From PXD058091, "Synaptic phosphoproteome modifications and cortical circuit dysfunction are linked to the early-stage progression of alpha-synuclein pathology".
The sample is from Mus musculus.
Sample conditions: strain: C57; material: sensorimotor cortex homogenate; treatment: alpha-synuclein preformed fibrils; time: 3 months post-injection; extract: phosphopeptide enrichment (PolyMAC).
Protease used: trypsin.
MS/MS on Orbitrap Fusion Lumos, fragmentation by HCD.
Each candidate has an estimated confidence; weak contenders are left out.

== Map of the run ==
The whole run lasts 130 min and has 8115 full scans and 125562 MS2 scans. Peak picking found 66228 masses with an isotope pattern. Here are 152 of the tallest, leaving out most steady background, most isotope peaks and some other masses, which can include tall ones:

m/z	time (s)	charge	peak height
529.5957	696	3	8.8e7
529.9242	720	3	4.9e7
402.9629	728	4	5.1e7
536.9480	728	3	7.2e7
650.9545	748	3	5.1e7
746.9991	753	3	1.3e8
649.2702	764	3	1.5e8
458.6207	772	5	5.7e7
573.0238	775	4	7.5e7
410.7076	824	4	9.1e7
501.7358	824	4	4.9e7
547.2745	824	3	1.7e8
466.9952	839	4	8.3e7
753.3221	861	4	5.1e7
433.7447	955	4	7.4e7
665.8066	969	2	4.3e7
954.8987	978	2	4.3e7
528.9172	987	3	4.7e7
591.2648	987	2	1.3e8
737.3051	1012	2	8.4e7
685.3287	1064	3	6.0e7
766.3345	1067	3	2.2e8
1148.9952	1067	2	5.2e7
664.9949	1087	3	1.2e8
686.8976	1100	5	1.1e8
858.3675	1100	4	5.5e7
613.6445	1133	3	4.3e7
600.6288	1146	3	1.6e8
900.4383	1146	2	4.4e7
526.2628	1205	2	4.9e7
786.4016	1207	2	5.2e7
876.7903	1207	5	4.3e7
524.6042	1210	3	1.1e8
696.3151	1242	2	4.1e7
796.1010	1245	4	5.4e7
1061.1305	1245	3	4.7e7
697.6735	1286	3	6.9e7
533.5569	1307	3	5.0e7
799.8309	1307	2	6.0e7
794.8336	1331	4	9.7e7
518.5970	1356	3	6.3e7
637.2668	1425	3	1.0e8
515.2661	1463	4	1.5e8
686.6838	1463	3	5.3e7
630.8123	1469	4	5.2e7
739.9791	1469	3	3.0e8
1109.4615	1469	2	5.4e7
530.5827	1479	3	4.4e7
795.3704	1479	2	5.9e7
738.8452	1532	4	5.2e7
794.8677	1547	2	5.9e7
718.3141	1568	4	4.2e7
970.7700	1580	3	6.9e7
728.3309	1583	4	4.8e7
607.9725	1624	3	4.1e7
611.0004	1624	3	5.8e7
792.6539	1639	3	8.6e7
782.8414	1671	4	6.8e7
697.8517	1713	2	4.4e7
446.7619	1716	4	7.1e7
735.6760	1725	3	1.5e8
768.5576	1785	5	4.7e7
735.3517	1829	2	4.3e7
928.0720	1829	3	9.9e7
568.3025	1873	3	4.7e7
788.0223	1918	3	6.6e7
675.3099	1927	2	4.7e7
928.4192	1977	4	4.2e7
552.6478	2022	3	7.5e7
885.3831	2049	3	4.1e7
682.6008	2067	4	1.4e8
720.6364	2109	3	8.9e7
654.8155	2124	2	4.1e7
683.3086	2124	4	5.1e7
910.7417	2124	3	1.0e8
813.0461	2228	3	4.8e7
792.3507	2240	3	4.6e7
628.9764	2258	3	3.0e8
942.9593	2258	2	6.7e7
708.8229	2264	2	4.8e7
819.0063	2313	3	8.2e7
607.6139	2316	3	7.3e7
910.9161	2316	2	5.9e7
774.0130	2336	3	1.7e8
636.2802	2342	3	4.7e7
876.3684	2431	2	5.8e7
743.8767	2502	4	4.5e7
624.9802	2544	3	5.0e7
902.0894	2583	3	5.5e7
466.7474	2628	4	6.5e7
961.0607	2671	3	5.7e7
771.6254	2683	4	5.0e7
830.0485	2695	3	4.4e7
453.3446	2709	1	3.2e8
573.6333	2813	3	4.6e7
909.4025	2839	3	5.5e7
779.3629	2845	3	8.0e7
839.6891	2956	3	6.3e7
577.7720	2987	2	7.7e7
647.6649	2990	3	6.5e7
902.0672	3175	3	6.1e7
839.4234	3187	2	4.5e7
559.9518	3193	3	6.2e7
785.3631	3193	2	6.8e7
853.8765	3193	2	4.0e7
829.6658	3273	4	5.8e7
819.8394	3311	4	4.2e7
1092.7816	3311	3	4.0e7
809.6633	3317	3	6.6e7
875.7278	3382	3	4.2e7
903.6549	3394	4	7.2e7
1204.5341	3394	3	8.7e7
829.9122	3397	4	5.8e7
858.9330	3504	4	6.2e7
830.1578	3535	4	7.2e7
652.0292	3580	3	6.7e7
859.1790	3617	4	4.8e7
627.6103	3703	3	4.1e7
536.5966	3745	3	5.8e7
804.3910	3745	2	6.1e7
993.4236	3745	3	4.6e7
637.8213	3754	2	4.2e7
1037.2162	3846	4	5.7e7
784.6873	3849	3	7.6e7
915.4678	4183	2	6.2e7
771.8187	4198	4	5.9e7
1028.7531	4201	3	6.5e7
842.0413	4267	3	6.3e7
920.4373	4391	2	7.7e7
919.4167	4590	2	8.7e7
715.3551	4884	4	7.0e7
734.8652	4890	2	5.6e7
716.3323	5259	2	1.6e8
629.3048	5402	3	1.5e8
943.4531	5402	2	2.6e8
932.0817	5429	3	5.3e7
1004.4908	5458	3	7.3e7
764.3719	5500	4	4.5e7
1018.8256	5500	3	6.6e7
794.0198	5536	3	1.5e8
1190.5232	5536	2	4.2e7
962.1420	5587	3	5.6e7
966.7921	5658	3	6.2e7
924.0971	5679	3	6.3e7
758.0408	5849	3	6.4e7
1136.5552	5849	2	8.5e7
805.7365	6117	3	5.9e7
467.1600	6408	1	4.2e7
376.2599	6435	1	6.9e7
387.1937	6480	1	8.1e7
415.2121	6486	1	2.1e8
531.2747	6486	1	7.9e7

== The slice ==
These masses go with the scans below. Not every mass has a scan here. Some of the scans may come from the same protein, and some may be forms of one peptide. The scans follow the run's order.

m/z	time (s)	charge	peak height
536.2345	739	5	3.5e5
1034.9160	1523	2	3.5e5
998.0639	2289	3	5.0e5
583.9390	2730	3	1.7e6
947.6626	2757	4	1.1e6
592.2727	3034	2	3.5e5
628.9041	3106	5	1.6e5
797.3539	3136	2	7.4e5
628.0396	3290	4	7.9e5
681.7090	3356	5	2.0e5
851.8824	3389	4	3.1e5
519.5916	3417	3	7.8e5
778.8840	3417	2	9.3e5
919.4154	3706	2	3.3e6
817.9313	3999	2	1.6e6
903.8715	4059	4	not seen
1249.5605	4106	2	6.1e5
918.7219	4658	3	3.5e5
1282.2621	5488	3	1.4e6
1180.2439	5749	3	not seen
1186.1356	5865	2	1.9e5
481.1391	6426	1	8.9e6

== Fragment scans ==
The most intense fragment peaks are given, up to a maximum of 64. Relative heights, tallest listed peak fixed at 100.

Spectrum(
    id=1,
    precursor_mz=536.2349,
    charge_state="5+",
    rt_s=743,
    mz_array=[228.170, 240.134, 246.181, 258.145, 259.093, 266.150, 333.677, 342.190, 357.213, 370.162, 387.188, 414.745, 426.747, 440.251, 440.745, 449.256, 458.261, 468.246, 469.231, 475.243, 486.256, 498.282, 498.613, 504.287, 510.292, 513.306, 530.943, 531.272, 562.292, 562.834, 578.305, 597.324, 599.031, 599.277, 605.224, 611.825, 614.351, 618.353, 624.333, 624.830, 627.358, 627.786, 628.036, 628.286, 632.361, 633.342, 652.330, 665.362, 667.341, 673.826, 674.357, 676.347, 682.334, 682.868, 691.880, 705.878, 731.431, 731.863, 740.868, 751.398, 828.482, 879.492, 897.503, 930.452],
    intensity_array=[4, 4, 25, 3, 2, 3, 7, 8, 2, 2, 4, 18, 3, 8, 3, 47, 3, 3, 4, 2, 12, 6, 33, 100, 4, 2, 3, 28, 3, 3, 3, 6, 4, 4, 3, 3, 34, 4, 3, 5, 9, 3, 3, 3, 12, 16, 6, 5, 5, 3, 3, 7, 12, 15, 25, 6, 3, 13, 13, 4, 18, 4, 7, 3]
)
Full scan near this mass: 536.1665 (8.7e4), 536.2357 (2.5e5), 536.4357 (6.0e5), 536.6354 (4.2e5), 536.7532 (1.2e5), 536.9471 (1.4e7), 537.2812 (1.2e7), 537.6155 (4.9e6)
Peak labels: no ion series assigned
Proposed peptide: unknown

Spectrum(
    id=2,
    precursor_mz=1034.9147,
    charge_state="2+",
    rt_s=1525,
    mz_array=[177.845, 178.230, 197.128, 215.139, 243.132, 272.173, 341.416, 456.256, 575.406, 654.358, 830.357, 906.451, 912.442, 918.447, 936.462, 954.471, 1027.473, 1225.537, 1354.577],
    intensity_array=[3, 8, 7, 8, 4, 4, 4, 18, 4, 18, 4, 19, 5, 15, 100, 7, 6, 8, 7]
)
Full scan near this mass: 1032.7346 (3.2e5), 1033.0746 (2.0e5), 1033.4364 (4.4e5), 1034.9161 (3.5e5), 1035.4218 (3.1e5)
Peak labels: 272.173 y2 +PR; 456.256 y4 +PS; 654.358 y6 +PT; 912.442 y8 +EE; 1027.473 y9 +D; 243.132 b2 +EL; 1225.537 y11-H3PO4; 1354.577 y12-H3PO4; 215.139 a2
Proposed peptide: ELESGTEES[Phospho]DEEPTPSPR
Confidence: 0.85
Alternative assignments: -
Source protein: Mitogen-activated protein kinase kinase kinase 4 (Map3k4, O08648)

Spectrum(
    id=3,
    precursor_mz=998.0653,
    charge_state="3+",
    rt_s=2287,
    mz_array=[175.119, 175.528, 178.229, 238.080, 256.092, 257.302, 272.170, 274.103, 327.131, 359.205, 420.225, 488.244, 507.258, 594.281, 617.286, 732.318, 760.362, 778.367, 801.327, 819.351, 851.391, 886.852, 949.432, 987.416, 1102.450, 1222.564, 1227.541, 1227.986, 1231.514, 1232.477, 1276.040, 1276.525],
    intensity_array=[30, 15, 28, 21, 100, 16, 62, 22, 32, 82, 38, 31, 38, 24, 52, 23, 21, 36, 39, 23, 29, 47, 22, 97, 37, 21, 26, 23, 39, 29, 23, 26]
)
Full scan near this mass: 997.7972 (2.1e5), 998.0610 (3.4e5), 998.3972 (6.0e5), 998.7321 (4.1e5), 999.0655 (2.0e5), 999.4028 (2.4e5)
Peak labels: 175.119 y1 +R; 272.170 y2 +P; 359.205 y3 +S; 488.244 y4 +E; 617.286 y5 +E; 732.318 y6 +D; 274.103 b3 +DGT; 851.391 b9; 801.327 y7-H3PO4; 987.416 y8-H3PO4; 1102.450 y9-H3PO4; 886.852 y16-H3PO4++; 256.092 b3-H2O; 327.131 b4-H2O; 420.225 int. PPPQ; 507.258 int. PPPQS
Proposed peptide: DGTAPPPQSPSSPGSGQDEDWS[Phospho]DEESPR
Confidence: 0.90
Alternative assignments: -
Source protein: Protein kinase C and casein kinase II substrate protein 3 (Pacsin3, Q99JB8)

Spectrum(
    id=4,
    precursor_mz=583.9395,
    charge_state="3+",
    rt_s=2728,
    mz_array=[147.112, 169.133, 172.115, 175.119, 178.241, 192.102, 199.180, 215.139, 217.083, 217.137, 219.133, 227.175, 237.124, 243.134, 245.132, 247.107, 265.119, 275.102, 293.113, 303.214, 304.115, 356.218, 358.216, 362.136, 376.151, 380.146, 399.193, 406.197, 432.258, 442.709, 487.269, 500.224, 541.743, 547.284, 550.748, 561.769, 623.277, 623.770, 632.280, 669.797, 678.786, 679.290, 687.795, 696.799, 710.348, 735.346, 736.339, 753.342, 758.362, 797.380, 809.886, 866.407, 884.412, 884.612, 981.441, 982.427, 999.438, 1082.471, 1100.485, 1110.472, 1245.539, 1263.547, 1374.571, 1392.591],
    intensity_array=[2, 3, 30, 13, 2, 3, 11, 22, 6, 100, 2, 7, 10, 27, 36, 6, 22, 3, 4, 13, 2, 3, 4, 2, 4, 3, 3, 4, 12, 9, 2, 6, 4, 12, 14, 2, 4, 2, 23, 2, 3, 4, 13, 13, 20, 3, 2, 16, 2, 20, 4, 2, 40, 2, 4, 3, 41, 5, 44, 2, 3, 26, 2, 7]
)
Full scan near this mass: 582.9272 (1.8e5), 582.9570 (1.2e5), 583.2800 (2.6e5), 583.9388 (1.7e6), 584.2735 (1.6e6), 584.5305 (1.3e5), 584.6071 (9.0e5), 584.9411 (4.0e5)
Peak labels: 175.119 y1 +R; 303.214 y2 +K; 432.258 y3 +E; 547.284 y4 +D; 710.348 y5 +Y; 797.380 y6 +S; 399.193 y6++; 884.412 y7 +S; 442.709 y7++; 999.438 y8 +D; 500.224 y8++; 1100.485 y9 +T; 550.748 y9++; 1263.547 y10 +Y; 632.280 y10++; 1392.591 y11 +E; 696.799 y11++; 753.342 y12++ +L; 809.886 y13++ +L; 245.132 b2 +ML; 358.216 b3 +L; 1082.471 y9-H2O; 541.743 y9-H2O++; 1245.539 y10-H2O; 623.277 y10-H2O++; 623.770 y10-NH3++; 1374.571 y11-H2O; 687.795 y11-H2O++; 217.137 a2; 199.180 int. LL-CO; 215.139 int. LE-CO; 217.083 int. TD; 227.175 int. LL; 237.124 int. YT-CO; 243.134 int. LE; 247.107 int. YT-H2O; 265.119 int. YT; 275.102 int. EY-H2O; 293.113 int. EY; 304.115 int. TDS; 356.218 int. LLE; 362.136 int. YTD-H2O; 380.146 int. YTD; 406.197 int. LEY
Proposed peptide: MLLEYTDSSYDEKR
Confidence: 0.99
Alternative assignments: -
Source protein: Glutathione S-transferase Mu 1 (Gstm1, P10649)

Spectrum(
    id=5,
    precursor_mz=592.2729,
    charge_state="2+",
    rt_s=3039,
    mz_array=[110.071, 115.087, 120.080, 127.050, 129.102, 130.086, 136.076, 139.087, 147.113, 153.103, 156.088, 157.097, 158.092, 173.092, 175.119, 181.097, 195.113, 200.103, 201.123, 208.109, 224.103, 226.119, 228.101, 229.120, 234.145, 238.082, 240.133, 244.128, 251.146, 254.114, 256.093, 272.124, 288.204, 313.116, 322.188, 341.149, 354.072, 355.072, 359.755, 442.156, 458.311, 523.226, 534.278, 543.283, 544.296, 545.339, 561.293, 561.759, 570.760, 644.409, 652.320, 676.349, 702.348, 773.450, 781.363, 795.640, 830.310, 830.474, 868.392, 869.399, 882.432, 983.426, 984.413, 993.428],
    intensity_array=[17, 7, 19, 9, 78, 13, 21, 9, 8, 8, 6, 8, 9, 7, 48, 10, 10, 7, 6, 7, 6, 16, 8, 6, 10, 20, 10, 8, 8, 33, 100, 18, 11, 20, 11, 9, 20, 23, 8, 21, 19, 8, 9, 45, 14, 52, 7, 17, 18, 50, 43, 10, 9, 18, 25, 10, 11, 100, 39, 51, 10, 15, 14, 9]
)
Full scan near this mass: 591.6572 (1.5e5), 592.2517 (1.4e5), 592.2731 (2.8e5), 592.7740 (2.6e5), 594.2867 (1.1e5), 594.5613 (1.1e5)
Peak labels: 175.119 y1 +R; 288.204 y2 +L; 458.311 y4 +GL; 545.339 y5 +S; 644.409 y6 +V; 773.450 y7 +E; 830.474 y8 +G; 354.072 b3 +S[Phospho]GE; 158.092 y1-NH3; 127.050 b2-H3PO4; 256.093 b3-H3PO4; 313.116 b4-H3PO4; 442.156 b5-H3PO4; 543.283 parent-H3PO4++; 201.123 int. EV-CO; 226.119 int. VSG-H2O; 229.120 int. EV; 244.128 int. VSG
Proposed peptide: S[Phospho]GEGEVSGLLR
Confidence: 0.99
Alternative assignments: -
Source protein: Transcription intermediary factor 1-beta (Trim28, Q62318)

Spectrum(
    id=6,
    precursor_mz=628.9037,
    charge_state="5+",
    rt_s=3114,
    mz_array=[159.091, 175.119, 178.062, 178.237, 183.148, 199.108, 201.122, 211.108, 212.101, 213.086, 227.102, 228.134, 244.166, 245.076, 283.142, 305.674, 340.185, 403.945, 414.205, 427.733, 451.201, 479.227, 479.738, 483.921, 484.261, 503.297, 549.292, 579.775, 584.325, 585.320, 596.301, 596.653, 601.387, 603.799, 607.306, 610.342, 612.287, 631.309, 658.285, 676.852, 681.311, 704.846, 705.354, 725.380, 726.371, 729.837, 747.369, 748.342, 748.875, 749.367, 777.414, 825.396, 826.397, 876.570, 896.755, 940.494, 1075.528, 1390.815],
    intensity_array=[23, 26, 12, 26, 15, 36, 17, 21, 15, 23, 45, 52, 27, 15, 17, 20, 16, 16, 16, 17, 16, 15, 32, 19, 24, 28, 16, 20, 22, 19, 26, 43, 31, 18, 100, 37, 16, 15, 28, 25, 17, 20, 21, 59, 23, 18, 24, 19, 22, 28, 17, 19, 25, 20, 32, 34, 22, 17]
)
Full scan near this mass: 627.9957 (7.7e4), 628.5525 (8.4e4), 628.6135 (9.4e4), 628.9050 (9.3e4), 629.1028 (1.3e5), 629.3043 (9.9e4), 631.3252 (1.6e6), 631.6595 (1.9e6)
Peak labels: 175.119 y1 +R; 610.342 y5; 305.674 y5++; 940.494 y8 +SDK; 676.852 y12++; 725.380 y13++ +P; 483.921 y13+++; 228.134 b2 +VQ; 825.396 b7; 211.108 b2-NH3; 596.301 b10-H2O++; 283.142 int. PGQ; 340.185 int. PEI
Proposed peptide: VQPEIEELDRS[Phospho]PSMPGQQVSDKHQLGR
Confidence: 0.70
Alternative assignments: VQPEIEELDRSPS[Phospho]MPGQQVSDKHQLGR [0.20]
The doubt is over which residue is modified.
Source protein: Synaptotagmin-5 (Syt5, Q9R0N5)

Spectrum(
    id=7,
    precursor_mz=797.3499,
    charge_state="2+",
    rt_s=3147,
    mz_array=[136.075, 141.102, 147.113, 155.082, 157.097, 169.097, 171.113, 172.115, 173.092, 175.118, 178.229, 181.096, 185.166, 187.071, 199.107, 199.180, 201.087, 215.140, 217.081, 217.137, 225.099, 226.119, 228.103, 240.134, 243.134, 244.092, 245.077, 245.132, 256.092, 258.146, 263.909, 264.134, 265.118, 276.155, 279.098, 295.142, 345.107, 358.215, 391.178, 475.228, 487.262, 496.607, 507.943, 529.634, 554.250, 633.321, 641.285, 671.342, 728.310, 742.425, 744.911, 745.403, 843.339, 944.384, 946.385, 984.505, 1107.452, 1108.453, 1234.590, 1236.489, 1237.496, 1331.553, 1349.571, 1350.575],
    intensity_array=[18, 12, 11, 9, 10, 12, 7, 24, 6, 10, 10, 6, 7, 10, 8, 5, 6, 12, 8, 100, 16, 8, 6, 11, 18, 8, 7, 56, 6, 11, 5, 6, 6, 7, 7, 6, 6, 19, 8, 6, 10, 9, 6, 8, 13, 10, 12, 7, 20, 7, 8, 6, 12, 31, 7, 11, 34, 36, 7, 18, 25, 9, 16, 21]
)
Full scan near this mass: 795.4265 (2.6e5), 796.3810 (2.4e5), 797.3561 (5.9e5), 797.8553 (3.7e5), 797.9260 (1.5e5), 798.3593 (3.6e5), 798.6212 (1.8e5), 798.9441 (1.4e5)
Relative to scan 4, this peptide measures about 156.11 Da lighter. The peaks in common include scan 4's b2 and b3. Moved by the same mass: that scan's y4 to 391.178 (y3 here), y5 to 554.250 (y4 here), y7 to 728.310 (y6 here), y8 to 843.339 (y7 here), y9 to 944.384 (y8 here).
Peak labels: 147.113 y1 +K; 276.155 y2 +E; 391.178 y3 +D; 554.250 y4 +Y; 641.285 y5 +S; 728.310 y6 +S; 843.339 y7 +D; 944.384 y8 +T; 1107.452 y9 +Y; 1236.489 y10 +E; 1349.571 y11 +L; 245.132 b2 +ML; 358.215 b3 +L; 487.262 b4 +E; 258.146 y2-H2O; 1331.553 y11-H2O; 217.137 a2; 215.140 int. LE-CO; 217.081 int. TD; 243.134 int. LE; 245.077 int. DE; 265.118 int. YT; 279.098 int. YD; 136.075 imm(Y); 1108.453 y9 M+1; 1237.496 y10 M+1; 1350.575 y11 M+1
Proposed peptide: MLLEYTDSSYDEK
Confidence: 0.90
Alternative assignments: -
Source protein: Glutathione S-transferase Mu 1 (Gstm1, P10649)

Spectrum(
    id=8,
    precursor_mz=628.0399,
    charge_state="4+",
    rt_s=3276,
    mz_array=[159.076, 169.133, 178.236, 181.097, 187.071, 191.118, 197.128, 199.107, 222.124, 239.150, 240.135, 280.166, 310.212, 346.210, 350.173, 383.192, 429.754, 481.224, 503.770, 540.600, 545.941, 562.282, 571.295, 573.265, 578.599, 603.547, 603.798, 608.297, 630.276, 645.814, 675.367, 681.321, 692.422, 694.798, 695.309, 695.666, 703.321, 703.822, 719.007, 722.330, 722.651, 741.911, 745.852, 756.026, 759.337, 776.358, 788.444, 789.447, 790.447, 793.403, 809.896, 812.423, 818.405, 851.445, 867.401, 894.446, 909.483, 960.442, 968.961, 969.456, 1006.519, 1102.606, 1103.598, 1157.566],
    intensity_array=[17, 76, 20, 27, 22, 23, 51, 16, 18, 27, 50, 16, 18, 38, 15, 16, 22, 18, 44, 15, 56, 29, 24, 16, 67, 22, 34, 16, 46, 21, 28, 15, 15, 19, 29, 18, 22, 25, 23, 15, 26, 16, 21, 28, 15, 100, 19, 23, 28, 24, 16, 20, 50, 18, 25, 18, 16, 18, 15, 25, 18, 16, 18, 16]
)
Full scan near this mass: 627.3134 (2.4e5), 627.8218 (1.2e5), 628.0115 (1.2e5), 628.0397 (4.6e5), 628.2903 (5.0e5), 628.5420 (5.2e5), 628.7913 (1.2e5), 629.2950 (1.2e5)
Peak labels: 346.210 y3 +AQK; 562.282 y5 +TD; 675.367 y6 +L; 812.423 y7 +H; 909.483 y8 +P; 1006.519 y9 +P; 503.770 y9++; 867.401 y14++; 578.599 y14+++; 960.442 y16++ +AD; 776.358 b7; 818.405 y14-H3PO4++; 968.961 y17-H3PO4++; 239.150 b2-H2O; 240.135 b2-NH3; 573.265 b5-NH3; 759.337 b7-NH3; 703.321 b12-H3PO4++; 603.547 parent-H3PO4++++; 603.798 parent-H3PO4++++ M+1; 703.822 b12-H3PO4++ M+1; 969.456 y17-H3PO4++ M+1
Proposed peptide: KQAFDADPC[Carbamidomethyl]RFS[Phospho]PPHLTDAQK
Confidence: 0.90
Alternative assignments: -
Source protein: Rho GTPase-activating protein 20 (Arhgap20, Q6IFT4)

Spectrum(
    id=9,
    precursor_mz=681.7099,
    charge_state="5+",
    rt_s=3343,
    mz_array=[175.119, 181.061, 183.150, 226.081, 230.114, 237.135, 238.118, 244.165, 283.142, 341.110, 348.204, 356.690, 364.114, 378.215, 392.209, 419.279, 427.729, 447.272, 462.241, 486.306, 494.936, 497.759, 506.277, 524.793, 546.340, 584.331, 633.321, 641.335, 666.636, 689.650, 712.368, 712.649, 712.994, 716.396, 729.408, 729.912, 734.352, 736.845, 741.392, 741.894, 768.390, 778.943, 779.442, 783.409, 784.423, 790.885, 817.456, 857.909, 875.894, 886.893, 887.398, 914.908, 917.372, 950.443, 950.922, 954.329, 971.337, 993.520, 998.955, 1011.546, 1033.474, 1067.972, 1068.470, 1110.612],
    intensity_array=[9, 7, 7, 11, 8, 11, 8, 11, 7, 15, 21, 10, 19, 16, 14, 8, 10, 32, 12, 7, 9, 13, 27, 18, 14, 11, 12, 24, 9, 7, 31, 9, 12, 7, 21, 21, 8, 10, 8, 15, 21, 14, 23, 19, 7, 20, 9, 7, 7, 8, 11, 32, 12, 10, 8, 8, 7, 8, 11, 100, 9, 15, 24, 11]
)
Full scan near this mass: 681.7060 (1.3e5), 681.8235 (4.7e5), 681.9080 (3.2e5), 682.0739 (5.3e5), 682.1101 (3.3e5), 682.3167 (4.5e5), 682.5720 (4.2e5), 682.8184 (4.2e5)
Peak labels: 175.119 y1 +R; 917.372 y7; 914.908 y17++; 950.443 y18++ +A; 998.955 y19++ +P; 641.335 b7; 712.368 b8 +A; 356.690 b8++; 783.409 b9 +A; 392.209 b9++; 427.729 b10++ +A; 1033.474 y20-H2O++; 237.135 b2-NH3; 462.241 b11-H3PO4++; 497.759 b12-H3PO4++; 768.390 b19-H3PO4++; 230.114 int. AAS; 283.142 int. PAGG
Proposed peptide: RPAASSAAAAS[Phospho]AAASSPAGGGGEAQELLEHC[Carbamidomethyl]GVC[Carbamidomethyl]R
Confidence: 0.65
Alternative assignments: RPAASSAAAASAAASS[Phospho]PAGGGGEAQELLEHC[Carbamidomethyl]GVC[Carbamidomethyl]R [0.20]
The doubt is over which residue is modified.
Source protein: Transcription intermediary factor 1-beta (Trim28, Q62318)

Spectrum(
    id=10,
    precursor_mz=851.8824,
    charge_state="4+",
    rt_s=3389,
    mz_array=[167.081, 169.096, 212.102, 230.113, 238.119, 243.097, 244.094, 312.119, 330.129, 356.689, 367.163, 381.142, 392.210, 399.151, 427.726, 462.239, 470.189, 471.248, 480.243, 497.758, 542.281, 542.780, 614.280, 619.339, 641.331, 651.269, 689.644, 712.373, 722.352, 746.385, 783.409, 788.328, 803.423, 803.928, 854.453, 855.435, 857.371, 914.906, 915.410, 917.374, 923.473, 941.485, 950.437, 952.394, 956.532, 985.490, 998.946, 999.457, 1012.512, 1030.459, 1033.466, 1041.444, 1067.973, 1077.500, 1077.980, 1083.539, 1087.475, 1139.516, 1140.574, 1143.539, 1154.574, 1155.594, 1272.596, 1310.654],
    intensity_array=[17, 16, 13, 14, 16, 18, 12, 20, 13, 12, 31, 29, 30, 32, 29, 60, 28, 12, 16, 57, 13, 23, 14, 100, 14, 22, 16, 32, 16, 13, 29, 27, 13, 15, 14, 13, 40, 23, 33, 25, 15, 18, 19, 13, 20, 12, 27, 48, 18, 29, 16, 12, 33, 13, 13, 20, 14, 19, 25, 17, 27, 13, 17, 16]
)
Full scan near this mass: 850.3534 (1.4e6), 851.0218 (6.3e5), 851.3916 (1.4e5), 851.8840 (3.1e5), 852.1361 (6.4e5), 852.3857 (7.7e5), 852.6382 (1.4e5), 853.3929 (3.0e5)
Peak labels: 651.269 y5; 788.328 y6 +H; 917.374 y7 +E; 1030.459 y8 +L; 1143.539 y9 +L; 1272.596 y10 +E; 914.906 y17++; 950.437 y18++ +A; 998.946 y19++ +P; 641.331 b7; 712.373 b8 +A; 356.689 b8++; 783.409 b9 +A; 392.210 b9++; 854.453 b10 +A; 427.726 b10++; 941.485 b11 +S; 471.248 b11++; 1012.512 b12 +A; 1083.539 b13 +A; 542.281 b13++; 1154.574 b14 +A; 1033.466 y20-H3PO4++; 923.473 b11-H2O; 462.239 b11-H2O++; 497.758 b12-H2O++; 1310.654 b16-H3PO4; 169.096 int. PA; 212.102 int. AAS-H2O; 230.113 int. AAS; 244.094 int. GGE; 915.410 y17++ M+1
Proposed peptide: RPAASSAAAASAAASS[Phospho]PAGGGGEAQELLEHC[Carbamidomethyl]GVC[Carbamidomethyl]R
Confidence: 0.90
Alternative assignments: RPAASSAAAASAAAS[Phospho]SPAGGGGEAQELLEHC[Carbamidomethyl]GVC[Carbamidomethyl]R [0.10]
The doubt is over which residue is modified.
Source protein: Transcription intermediary factor 1-beta (Trim28, Q62318)

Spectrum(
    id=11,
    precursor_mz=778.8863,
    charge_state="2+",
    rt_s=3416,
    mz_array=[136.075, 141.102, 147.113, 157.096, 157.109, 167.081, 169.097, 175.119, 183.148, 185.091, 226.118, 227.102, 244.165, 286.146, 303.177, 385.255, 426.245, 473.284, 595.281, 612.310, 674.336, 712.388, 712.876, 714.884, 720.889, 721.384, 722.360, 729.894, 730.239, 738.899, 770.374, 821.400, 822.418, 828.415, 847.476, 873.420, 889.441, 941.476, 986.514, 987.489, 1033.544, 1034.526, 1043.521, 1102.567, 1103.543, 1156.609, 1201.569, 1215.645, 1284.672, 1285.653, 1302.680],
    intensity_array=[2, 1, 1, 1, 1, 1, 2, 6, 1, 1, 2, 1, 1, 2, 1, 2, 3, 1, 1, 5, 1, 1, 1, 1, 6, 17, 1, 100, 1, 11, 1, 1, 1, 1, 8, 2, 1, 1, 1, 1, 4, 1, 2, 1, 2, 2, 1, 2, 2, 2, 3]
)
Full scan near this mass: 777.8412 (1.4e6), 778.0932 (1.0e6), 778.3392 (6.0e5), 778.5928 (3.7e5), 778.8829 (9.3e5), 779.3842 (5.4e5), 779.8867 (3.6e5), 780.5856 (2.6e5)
Peak labels: 175.119 y1 +R; 303.177 y2 +Q; 473.284 y4 +GI; 847.476 y7 +NFI; 1033.544 y9 +AD; 157.109 y1-H2O; 1102.567 y10-H3PO4; 1215.645 y11-H3PO4; 1302.680 y12-H3PO4; 426.245 b4-H3PO4; 612.310 b6-H3PO4; 873.420 b8-H3PO4; 1043.521 b10-H3PO4; 1156.609 b11-H3PO4; 1284.672 b12-H3PO4; 729.894 parent-H3PO4++; 770.374 parent-NH3++
Proposed peptide: RSLS[Phospho]ADNFIGIQR
Confidence: 0.85
Alternative assignments: RS[Phospho]LSADNFIGIQR [0.10]
The doubt is over which residue is modified.
Source protein: Cyclin-Y-like protein 1 (Ccnyl1, D3YUJ3)

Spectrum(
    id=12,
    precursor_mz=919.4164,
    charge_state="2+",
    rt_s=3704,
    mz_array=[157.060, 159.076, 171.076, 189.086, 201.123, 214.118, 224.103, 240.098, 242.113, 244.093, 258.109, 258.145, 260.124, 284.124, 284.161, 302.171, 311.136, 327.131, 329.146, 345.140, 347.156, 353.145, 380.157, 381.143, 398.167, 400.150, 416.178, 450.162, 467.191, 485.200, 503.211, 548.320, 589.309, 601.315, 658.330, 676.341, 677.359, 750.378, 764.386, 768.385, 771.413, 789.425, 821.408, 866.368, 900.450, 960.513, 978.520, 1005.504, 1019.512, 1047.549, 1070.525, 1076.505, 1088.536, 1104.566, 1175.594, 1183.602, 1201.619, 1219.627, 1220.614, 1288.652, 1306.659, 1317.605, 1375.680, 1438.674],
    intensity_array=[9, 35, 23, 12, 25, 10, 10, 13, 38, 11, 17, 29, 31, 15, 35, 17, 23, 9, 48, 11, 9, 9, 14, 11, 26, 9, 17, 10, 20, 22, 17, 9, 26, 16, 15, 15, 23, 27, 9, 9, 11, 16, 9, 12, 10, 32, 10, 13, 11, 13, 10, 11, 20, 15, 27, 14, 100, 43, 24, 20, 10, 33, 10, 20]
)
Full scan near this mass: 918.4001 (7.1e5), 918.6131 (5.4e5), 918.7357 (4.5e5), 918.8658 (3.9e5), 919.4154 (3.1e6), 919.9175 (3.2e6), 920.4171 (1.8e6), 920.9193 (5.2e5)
Peak labels: 400.150 y3 +TS[Phospho]L; 866.368 y7; 1076.505 y9 +PI; 1317.605 y12 +PGS; 159.076 b2 +SA; 260.124 b3 +T; 347.156 b4 +S; 1438.674 b15; 201.123 y2-H3PO4; 302.171 y3-H3PO4; 768.385 y7-H3PO4; 978.520 y9-H3PO4; 1219.627 y12-H3PO4; 1306.659 y13-H3PO4; 242.113 b3-H2O; 329.146 b4-H2O; 416.178 b5-H2O; 503.211 b6-H2O; 548.320 int. PIHSL; 589.309 int. PGSPIH; 677.359 int. PIHSLE
Proposed peptide: SATSSSPGSPIHSLETS[Phospho]L
Confidence: 0.45
Alternative assignments: SATSSSPGSPLHSLETS[Phospho]L [0.45]; SATSSSPGSPIHSLET[Phospho]SL [0.05]
Source protein: Plasma membrane calcium-transporting ATPase 2 (Atp2b2, Q9R0K7) (or a close relative)

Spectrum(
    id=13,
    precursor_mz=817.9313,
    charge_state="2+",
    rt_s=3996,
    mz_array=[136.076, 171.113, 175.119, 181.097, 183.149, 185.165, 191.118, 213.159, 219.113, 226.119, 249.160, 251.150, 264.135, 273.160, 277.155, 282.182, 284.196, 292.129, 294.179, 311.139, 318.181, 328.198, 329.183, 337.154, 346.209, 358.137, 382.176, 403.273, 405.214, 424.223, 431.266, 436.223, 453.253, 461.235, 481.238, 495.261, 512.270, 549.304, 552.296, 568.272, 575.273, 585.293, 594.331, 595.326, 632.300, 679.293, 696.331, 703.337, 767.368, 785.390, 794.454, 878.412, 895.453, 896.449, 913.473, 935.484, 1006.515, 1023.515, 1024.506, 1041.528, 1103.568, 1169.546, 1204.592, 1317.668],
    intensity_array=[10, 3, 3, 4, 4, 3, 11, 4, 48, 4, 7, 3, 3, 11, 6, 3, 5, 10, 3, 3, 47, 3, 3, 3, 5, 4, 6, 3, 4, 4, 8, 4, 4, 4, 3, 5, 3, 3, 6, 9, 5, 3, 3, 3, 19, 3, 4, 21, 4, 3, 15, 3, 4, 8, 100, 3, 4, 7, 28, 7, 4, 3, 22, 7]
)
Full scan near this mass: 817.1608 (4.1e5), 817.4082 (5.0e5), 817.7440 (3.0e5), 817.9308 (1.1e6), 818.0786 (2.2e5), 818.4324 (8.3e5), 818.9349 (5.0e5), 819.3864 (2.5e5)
Peak labels: 346.209 y3 +QAK; 461.235 y4 +D; 575.273 y5 +N; 632.300 y6 +G; 703.337 y7 +A; 913.473 y9 +PL; 1041.528 y10 +Q; 1204.592 y11 +Y; 1317.668 y12 +L; 219.113 b2 +FA; 318.181 b3 +V; 431.266 b4 +L; 594.331 b5 +Y; 328.198 y3-H2O; 329.183 y3-NH3; 896.449 y9-NH3; 1023.515 y10-H2O; 1024.506 y10-NH3; 512.270 y10-H2O++; 191.118 a2; 403.273 a4; 171.113 int. AV; 185.165 int. VL-CO; 213.159 int. VL; 226.119 int. QP; 249.160 int. LY-CO; 264.135 int. YQ-CO; 277.155 int. LY; 282.182 int. PLA; 284.196 int. AVL; 292.129 int. YQ; 358.137 int. NDQ; 405.214 int. LYQ; 568.272 int. PLAGND; 136.076 imm(Y)
Proposed peptide: FAVLYQPLAGNDQAK
Confidence: 0.99
Alternative assignments: -
Source protein: Receptor-type tyrosine-protein phosphatase zeta (Ptprz1, B9EKR1)

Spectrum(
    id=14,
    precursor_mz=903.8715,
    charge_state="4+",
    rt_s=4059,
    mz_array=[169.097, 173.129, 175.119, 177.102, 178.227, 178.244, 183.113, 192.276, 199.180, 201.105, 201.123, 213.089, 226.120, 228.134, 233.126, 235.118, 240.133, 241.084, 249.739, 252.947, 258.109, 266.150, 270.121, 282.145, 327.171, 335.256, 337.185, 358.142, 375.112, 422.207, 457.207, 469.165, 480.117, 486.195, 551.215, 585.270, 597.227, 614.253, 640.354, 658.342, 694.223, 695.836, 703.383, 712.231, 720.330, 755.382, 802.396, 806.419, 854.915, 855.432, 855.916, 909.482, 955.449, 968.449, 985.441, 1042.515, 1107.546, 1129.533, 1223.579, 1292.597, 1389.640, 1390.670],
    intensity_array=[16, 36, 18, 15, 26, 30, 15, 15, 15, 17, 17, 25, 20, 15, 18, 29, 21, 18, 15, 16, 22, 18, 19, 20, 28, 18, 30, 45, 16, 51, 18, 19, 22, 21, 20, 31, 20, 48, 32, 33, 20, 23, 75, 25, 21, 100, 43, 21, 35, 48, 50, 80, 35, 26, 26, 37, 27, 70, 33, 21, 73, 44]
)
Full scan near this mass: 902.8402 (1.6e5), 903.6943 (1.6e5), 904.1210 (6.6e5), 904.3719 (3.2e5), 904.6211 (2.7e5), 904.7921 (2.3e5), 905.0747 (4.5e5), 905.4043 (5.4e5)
Peak labels: 422.207 y4; 658.342 y6 +HV; 755.382 y7 +P; 955.449 y9 +AE; 1042.515 y10 +S; 1129.533 y11 +S; 1292.597 y12 +Y; 1389.640 y13 +P; 712.231 b7; 480.117 b5-NH3; 486.195 b6-H3PO4; 614.253 b7-H3PO4; 694.223 b7-H2O; 358.142 int. PME; 585.270 int. PMEVQ
Proposed peptide: QGS[Phospho]GSSQPMEVQEGYGFGSDDPYSSAEPHVSGMK
Confidence: 0.50
Alternative assignments: QGSGS[Phospho]SQPMEVQEGYGFGSDDPYSSAEPHVSGMK [0.35]; QGSGSS[Phospho]QPMEVQEGYGFGSDDPYSSAEPHVSGMK [0.05]
The doubt is over which residue is modified.
Source protein: Transcription intermediary factor 1-beta (Trim28, Q62318)

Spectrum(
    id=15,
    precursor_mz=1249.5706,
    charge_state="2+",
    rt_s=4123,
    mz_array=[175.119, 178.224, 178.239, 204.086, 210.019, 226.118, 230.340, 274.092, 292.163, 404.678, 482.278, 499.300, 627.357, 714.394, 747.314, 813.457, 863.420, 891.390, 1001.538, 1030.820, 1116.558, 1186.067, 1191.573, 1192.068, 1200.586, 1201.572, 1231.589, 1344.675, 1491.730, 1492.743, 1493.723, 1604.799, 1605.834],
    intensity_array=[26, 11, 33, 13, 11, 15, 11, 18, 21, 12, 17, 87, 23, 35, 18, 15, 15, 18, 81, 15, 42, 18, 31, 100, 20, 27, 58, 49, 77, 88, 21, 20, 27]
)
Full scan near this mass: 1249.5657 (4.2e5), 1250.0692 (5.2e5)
Peak labels: 175.119 y1 +R; 499.300 y4 +PNL; 627.357 y5 +Q; 714.394 y6 +S; 813.457 y7 +V; 1001.538 y9 +ST; 1116.558 y10 +D; 1231.589 y11 +D; 1344.675 y12 +L; 1491.730 y13 +F; 292.163 b2 +KY; 482.278 y4-NH3; 1200.586 parent-H3PO4++; 226.118 int. QP; 1492.743 y13 M+1
Proposed peptide: KYS[Phospho]SC[Carbamidomethyl]STIFLDDSTVSQPNLR
Confidence: 0.30
Alternative assignments: KYSSC[Carbamidomethyl]S[Phospho]TIFLDDSTVSQPNLR [0.30]; KYSS[Phospho]C[Carbamidomethyl]STIFLDDSTVSQPNLR [0.25]; KYSSC[Carbamidomethyl]ST[Phospho]IFLDDSTVSQPNLR [0.10]
The doubt is over which residue is modified.
Source protein: Cyclin-Y-like protein 1 (Ccnyl1, D3YUJ3)

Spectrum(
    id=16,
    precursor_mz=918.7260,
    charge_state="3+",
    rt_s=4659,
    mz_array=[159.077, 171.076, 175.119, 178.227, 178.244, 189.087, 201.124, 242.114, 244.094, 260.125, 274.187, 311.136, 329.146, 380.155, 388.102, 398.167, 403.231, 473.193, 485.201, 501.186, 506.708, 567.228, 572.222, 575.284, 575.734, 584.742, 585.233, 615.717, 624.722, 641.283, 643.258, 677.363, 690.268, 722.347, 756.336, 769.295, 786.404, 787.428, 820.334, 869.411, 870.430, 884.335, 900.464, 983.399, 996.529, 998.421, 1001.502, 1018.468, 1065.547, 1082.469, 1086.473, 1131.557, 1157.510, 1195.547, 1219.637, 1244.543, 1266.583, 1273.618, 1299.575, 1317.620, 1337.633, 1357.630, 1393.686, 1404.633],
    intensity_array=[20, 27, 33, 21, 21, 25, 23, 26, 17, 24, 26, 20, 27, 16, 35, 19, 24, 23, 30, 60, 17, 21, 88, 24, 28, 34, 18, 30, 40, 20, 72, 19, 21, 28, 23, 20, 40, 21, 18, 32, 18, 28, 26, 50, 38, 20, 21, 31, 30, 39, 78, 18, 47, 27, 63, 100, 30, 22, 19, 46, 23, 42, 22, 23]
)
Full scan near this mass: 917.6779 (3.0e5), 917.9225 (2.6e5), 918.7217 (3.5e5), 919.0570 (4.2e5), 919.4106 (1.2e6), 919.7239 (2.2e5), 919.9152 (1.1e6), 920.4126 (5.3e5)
Peak labels: 175.119 y1 +R; 274.187 y2 +V; 403.231 y3 +E; 575.284 y5 +GD; 722.347 y6 +F; 869.411 y7 +F; 1086.473 y9 +GC[Carbamidomethyl]; 1157.510 y10 +A; 1244.543 y11 +S; 1357.630 y12 +L; 506.708 b10-H3PO4++; 1299.575 b13-H3PO4; 690.268 b13-H2O++; 189.087 a2
Proposed peptide: ESDRS[Phospho]HSGSSSSLLSAGC[Carbamidomethyl]FFGDEVR
Confidence: 0.25
Alternative assignments: ES[Phospho]DRSHSGSSSSLLSAGC[Carbamidomethyl]FFGDEVR [0.25]; ESDRSHS[Phospho]GSSSSLLSAGC[Carbamidomethyl]FFGDEVR [0.15]; ESDRSHSGS[Phospho]SSSLLSAGC[Carbamidomethyl]FFGDEVR [0.10]
The doubt is over which residue is modified.
Source protein: Tectonin beta-propeller repeat-containing protein 1 (Tecpr1, Q80VP0), if the peptide is right

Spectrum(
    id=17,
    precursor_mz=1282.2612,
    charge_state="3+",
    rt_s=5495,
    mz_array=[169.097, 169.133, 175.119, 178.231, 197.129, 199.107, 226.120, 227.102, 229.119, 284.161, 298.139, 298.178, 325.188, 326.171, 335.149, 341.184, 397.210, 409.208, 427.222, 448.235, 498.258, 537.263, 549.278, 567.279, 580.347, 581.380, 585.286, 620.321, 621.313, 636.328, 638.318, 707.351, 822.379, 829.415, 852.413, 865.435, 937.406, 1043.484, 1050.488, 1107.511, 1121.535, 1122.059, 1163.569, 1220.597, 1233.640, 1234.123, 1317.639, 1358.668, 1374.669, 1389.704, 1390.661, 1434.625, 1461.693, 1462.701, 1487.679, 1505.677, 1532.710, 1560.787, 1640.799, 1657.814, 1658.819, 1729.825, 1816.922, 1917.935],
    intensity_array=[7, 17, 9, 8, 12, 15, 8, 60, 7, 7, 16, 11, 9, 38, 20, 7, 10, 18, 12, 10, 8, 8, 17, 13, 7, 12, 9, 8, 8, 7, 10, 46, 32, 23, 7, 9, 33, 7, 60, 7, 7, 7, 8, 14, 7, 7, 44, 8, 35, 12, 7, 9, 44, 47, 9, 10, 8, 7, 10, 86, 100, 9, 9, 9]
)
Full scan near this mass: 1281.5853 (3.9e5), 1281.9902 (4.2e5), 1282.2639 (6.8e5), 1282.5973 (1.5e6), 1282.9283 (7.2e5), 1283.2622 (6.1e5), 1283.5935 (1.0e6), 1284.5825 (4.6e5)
Peak labels: 175.119 y1 +R; 335.149 y2 +C[Carbamidomethyl]; 448.235 y3 +I; 549.278 y4 +T; 620.321 y5 +A; 707.351 y6 +S; 822.379 y7 +D; 937.406 y8 +D; 1050.488 y9 +L; 1163.569 y10 +I; 1220.597 y11 +G; 1317.639 y12 +P; 1374.669 y13 +G; 1461.693 y14 +S; 1560.787 y15 +V; 1657.814 y16 +P; 829.415 y16++; 1121.535 y22++; 1532.710 y30++; 1640.799 y16-NH3; 1434.625 b15-H3PO4; 1505.677 b16-H3PO4; 169.097 int. AP; 169.133 int. PV-CO; 197.129 int. PV; 199.107 int. PE-CO; 227.102 int. PE; 229.119 int. EV; 284.161 int. PVS; 298.139 int. APE; 325.188 int. GPGI; 326.171 int. PEV; 341.184 int. PVSG; 397.210 int. VAPE; 427.222 int. PEVT; 585.286 int. PEVTSA; 1462.701 y14 M+1; 1658.819 y16 M+1
Proposed peptide: LAS[Phospho]PSGSTSS[Phospho]GLEVVAPEVTSAPVSGPGILDDSATIC[Carbamidomethyl]R
Confidence: 0.15
Alternative assignments: LAS[Phospho]PSGSTS[Phospho]SGLEVVAPEVTSAPVSGPGILDDSATIC[Carbamidomethyl]R [0.10]; LAS[Phospho]PSGS[Phospho]TSSGLEVVAPEVTSAPVSGPGILDDSATIC[Carbamidomethyl]R [0.10]; LAS[Phospho]PS[Phospho]GSTSSGLEVVAPEVTSAPVSGPGILDDSATIC[Carbamidomethyl]R [0.10]
The doubt is over which residue is modified.
Source protein: Transcription intermediary factor 1-beta (Trim28, Q62318), if the peptide is right

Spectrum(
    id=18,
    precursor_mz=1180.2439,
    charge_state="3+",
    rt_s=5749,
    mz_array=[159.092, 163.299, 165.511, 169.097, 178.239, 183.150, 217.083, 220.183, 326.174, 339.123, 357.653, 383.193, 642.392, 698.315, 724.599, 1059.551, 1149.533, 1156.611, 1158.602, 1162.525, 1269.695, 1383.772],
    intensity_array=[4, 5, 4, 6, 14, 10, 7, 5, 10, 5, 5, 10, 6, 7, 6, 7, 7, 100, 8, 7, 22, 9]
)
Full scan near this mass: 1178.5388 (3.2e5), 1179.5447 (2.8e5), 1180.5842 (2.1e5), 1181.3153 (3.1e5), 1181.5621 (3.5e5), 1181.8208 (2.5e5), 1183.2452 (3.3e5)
Peak labels: 642.392 y6; 1059.551 y10; 1156.611 y11 +P; 1269.695 y12 +L; 217.083 b2 +SE; 169.097 int. AP; 383.193 int. GPID
Proposed peptide: SEEDKQLANS[Phospho]LESVGPIDYILPSC[Carbamidomethyl]GIIVSAPR selected as M+1
Confidence: 0.20
Alternative assignments: SEEDKQLANSLES[Phospho]VGPIDYILPSC[Carbamidomethyl]GIIVSAPR selected as M+1 [0.15]; S[Phospho]EEDKQLANSLESVGPIDYILPSC[Carbamidomethyl]GIIVSAPR selected as M+1 [0.10]; SEEDKQLANSLESVGPIDY[Phospho]ILPSC[Carbamidomethyl]GIIVSAPR selected as M+1 [0.10]
The doubt is over which residue is modified.
Source protein: Phosphatidylinositide phosphatase SAC2 (Inpp5f, Q8CDA1), if the peptide is right

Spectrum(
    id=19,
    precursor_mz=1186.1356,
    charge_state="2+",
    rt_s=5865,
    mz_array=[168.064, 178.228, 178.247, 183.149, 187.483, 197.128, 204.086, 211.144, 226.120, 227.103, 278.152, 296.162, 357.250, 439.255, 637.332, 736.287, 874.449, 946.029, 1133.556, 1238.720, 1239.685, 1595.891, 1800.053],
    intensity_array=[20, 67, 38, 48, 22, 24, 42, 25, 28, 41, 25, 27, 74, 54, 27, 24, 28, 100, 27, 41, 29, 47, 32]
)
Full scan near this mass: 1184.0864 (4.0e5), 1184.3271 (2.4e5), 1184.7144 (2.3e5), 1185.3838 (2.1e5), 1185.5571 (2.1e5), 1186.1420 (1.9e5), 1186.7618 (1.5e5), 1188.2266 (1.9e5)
Peak labels: 357.250 y3 +PIK; 1238.720 y12; 1595.891 y15 +PIF; 946.029 y18++ +PPT; 1133.556 b10
Proposed peptide: VIST[Phospho]PPTPIFPISDDIGAIPIK
Confidence: 0.45
Alternative assignments: VIS[Phospho]TPPTPIFPISDDIGAIPIK [0.15]
The doubt is over which residue is modified.
Source protein: Receptor-type tyrosine-protein phosphatase zeta (Ptprz1, B9EKR1), if the peptide is right

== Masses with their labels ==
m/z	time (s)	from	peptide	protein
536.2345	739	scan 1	unassigned	-
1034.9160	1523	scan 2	ELESGTEES[Phospho]DEEPTPSPR	Map3k4
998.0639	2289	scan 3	DGTAPPPQSPSSPGSGQDEDWS[Phospho]DEESPR	Pacsin3
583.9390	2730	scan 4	MLLEYTDSSYDEKR	Gstm1
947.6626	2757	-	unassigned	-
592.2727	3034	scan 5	S[Phospho]GEGEVSGLLR	Trim28
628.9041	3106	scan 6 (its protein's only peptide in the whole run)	VQPEIEELDRS[Phospho]PSMPGQQVSDKHQLGR (site uncertain)	Syt5 (rests on one peptide)
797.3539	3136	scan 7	MLLEYTDSSYDEK	Gstm1
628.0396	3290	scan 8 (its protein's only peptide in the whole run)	KQAFDADPC[Carbamidomethyl]RFS[Phospho]PPHLTDAQK	Arhgap20 (rests on one peptide)
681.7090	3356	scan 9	RPAASSAAAAS[Phospho]AAASSPAGGGGEAQELLEHC[Carbamidomethyl]GVC[Carbamidomethyl]R (site uncertain)	Trim28
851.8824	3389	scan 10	RPAASSAAAASAAASS[Phospho]PAGGGGEAQELLEHC[Carbamidomethyl]GVC[Carbamidomethyl]R (site uncertain)	Trim28
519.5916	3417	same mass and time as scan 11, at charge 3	RSLS[Phospho]ADNFIGIQR (site uncertain)	Ccnyl1
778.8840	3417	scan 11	RSLS[Phospho]ADNFIGIQR (site uncertain)	Ccnyl1
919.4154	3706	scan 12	SATSSSPGSPIHSLETS[Phospho]L (site uncertain)	Atp2b2 (or a close relative)
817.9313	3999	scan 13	FAVLYQPLAGNDQAK	Ptprz1
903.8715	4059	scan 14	QGS[Phospho]GSSQPMEVQEGYGFGSDDPYSSAEPHVSGMK (site uncertain)	Trim28
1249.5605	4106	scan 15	KYS[Phospho]SC[Carbamidomethyl]STIFLDDSTVSQPNLR (site uncertain)	Ccnyl1
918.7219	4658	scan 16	ESDRS[Phospho]HSGSSSSLLSAGC[Carbamidomethyl]FFGDEVR (only a guess)	Tecpr1, if the peptide is right
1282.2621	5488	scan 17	LAS[Phospho]PSGSTSS[Phospho]GLEVVAPEVTSAPVSGPGILDDSATIC[Carbamidomethyl]R (only a guess)	Trim28, if the peptide is right
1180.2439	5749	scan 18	SEEDKQLANS[Phospho]LESVGPIDYILPSC[Carbamidomethyl]GIIVSAPR selected as M+1 (only a guess)	Inpp5f, if the peptide is right
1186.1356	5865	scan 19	VIST[Phospho]PPTPIFPISDDIGAIPIK (only a guess)	Ptprz1, if the peptide is right
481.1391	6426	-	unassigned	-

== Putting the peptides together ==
- Scans 4 and 7: 2 peptides of Glutathione S-transferase Mu 1 (Gstm1, P10649). These scans cover residues 19-32 of its 218 residues.
- Scans 5, 9, 10 and 14: 3 peptides of Transcription intermediary factor 1-beta (Trim28, Q62318). These scans cover residues 36-70, 436-469 and 473-483 of its 834 residues. Scan 17 may belong here too.
- Scans 11 and 15: 2 peptides of Cyclin-Y-like protein 1 (Ccnyl1, D3YUJ3). These scans cover residues 125-145 and 349-361 of its 367 residues.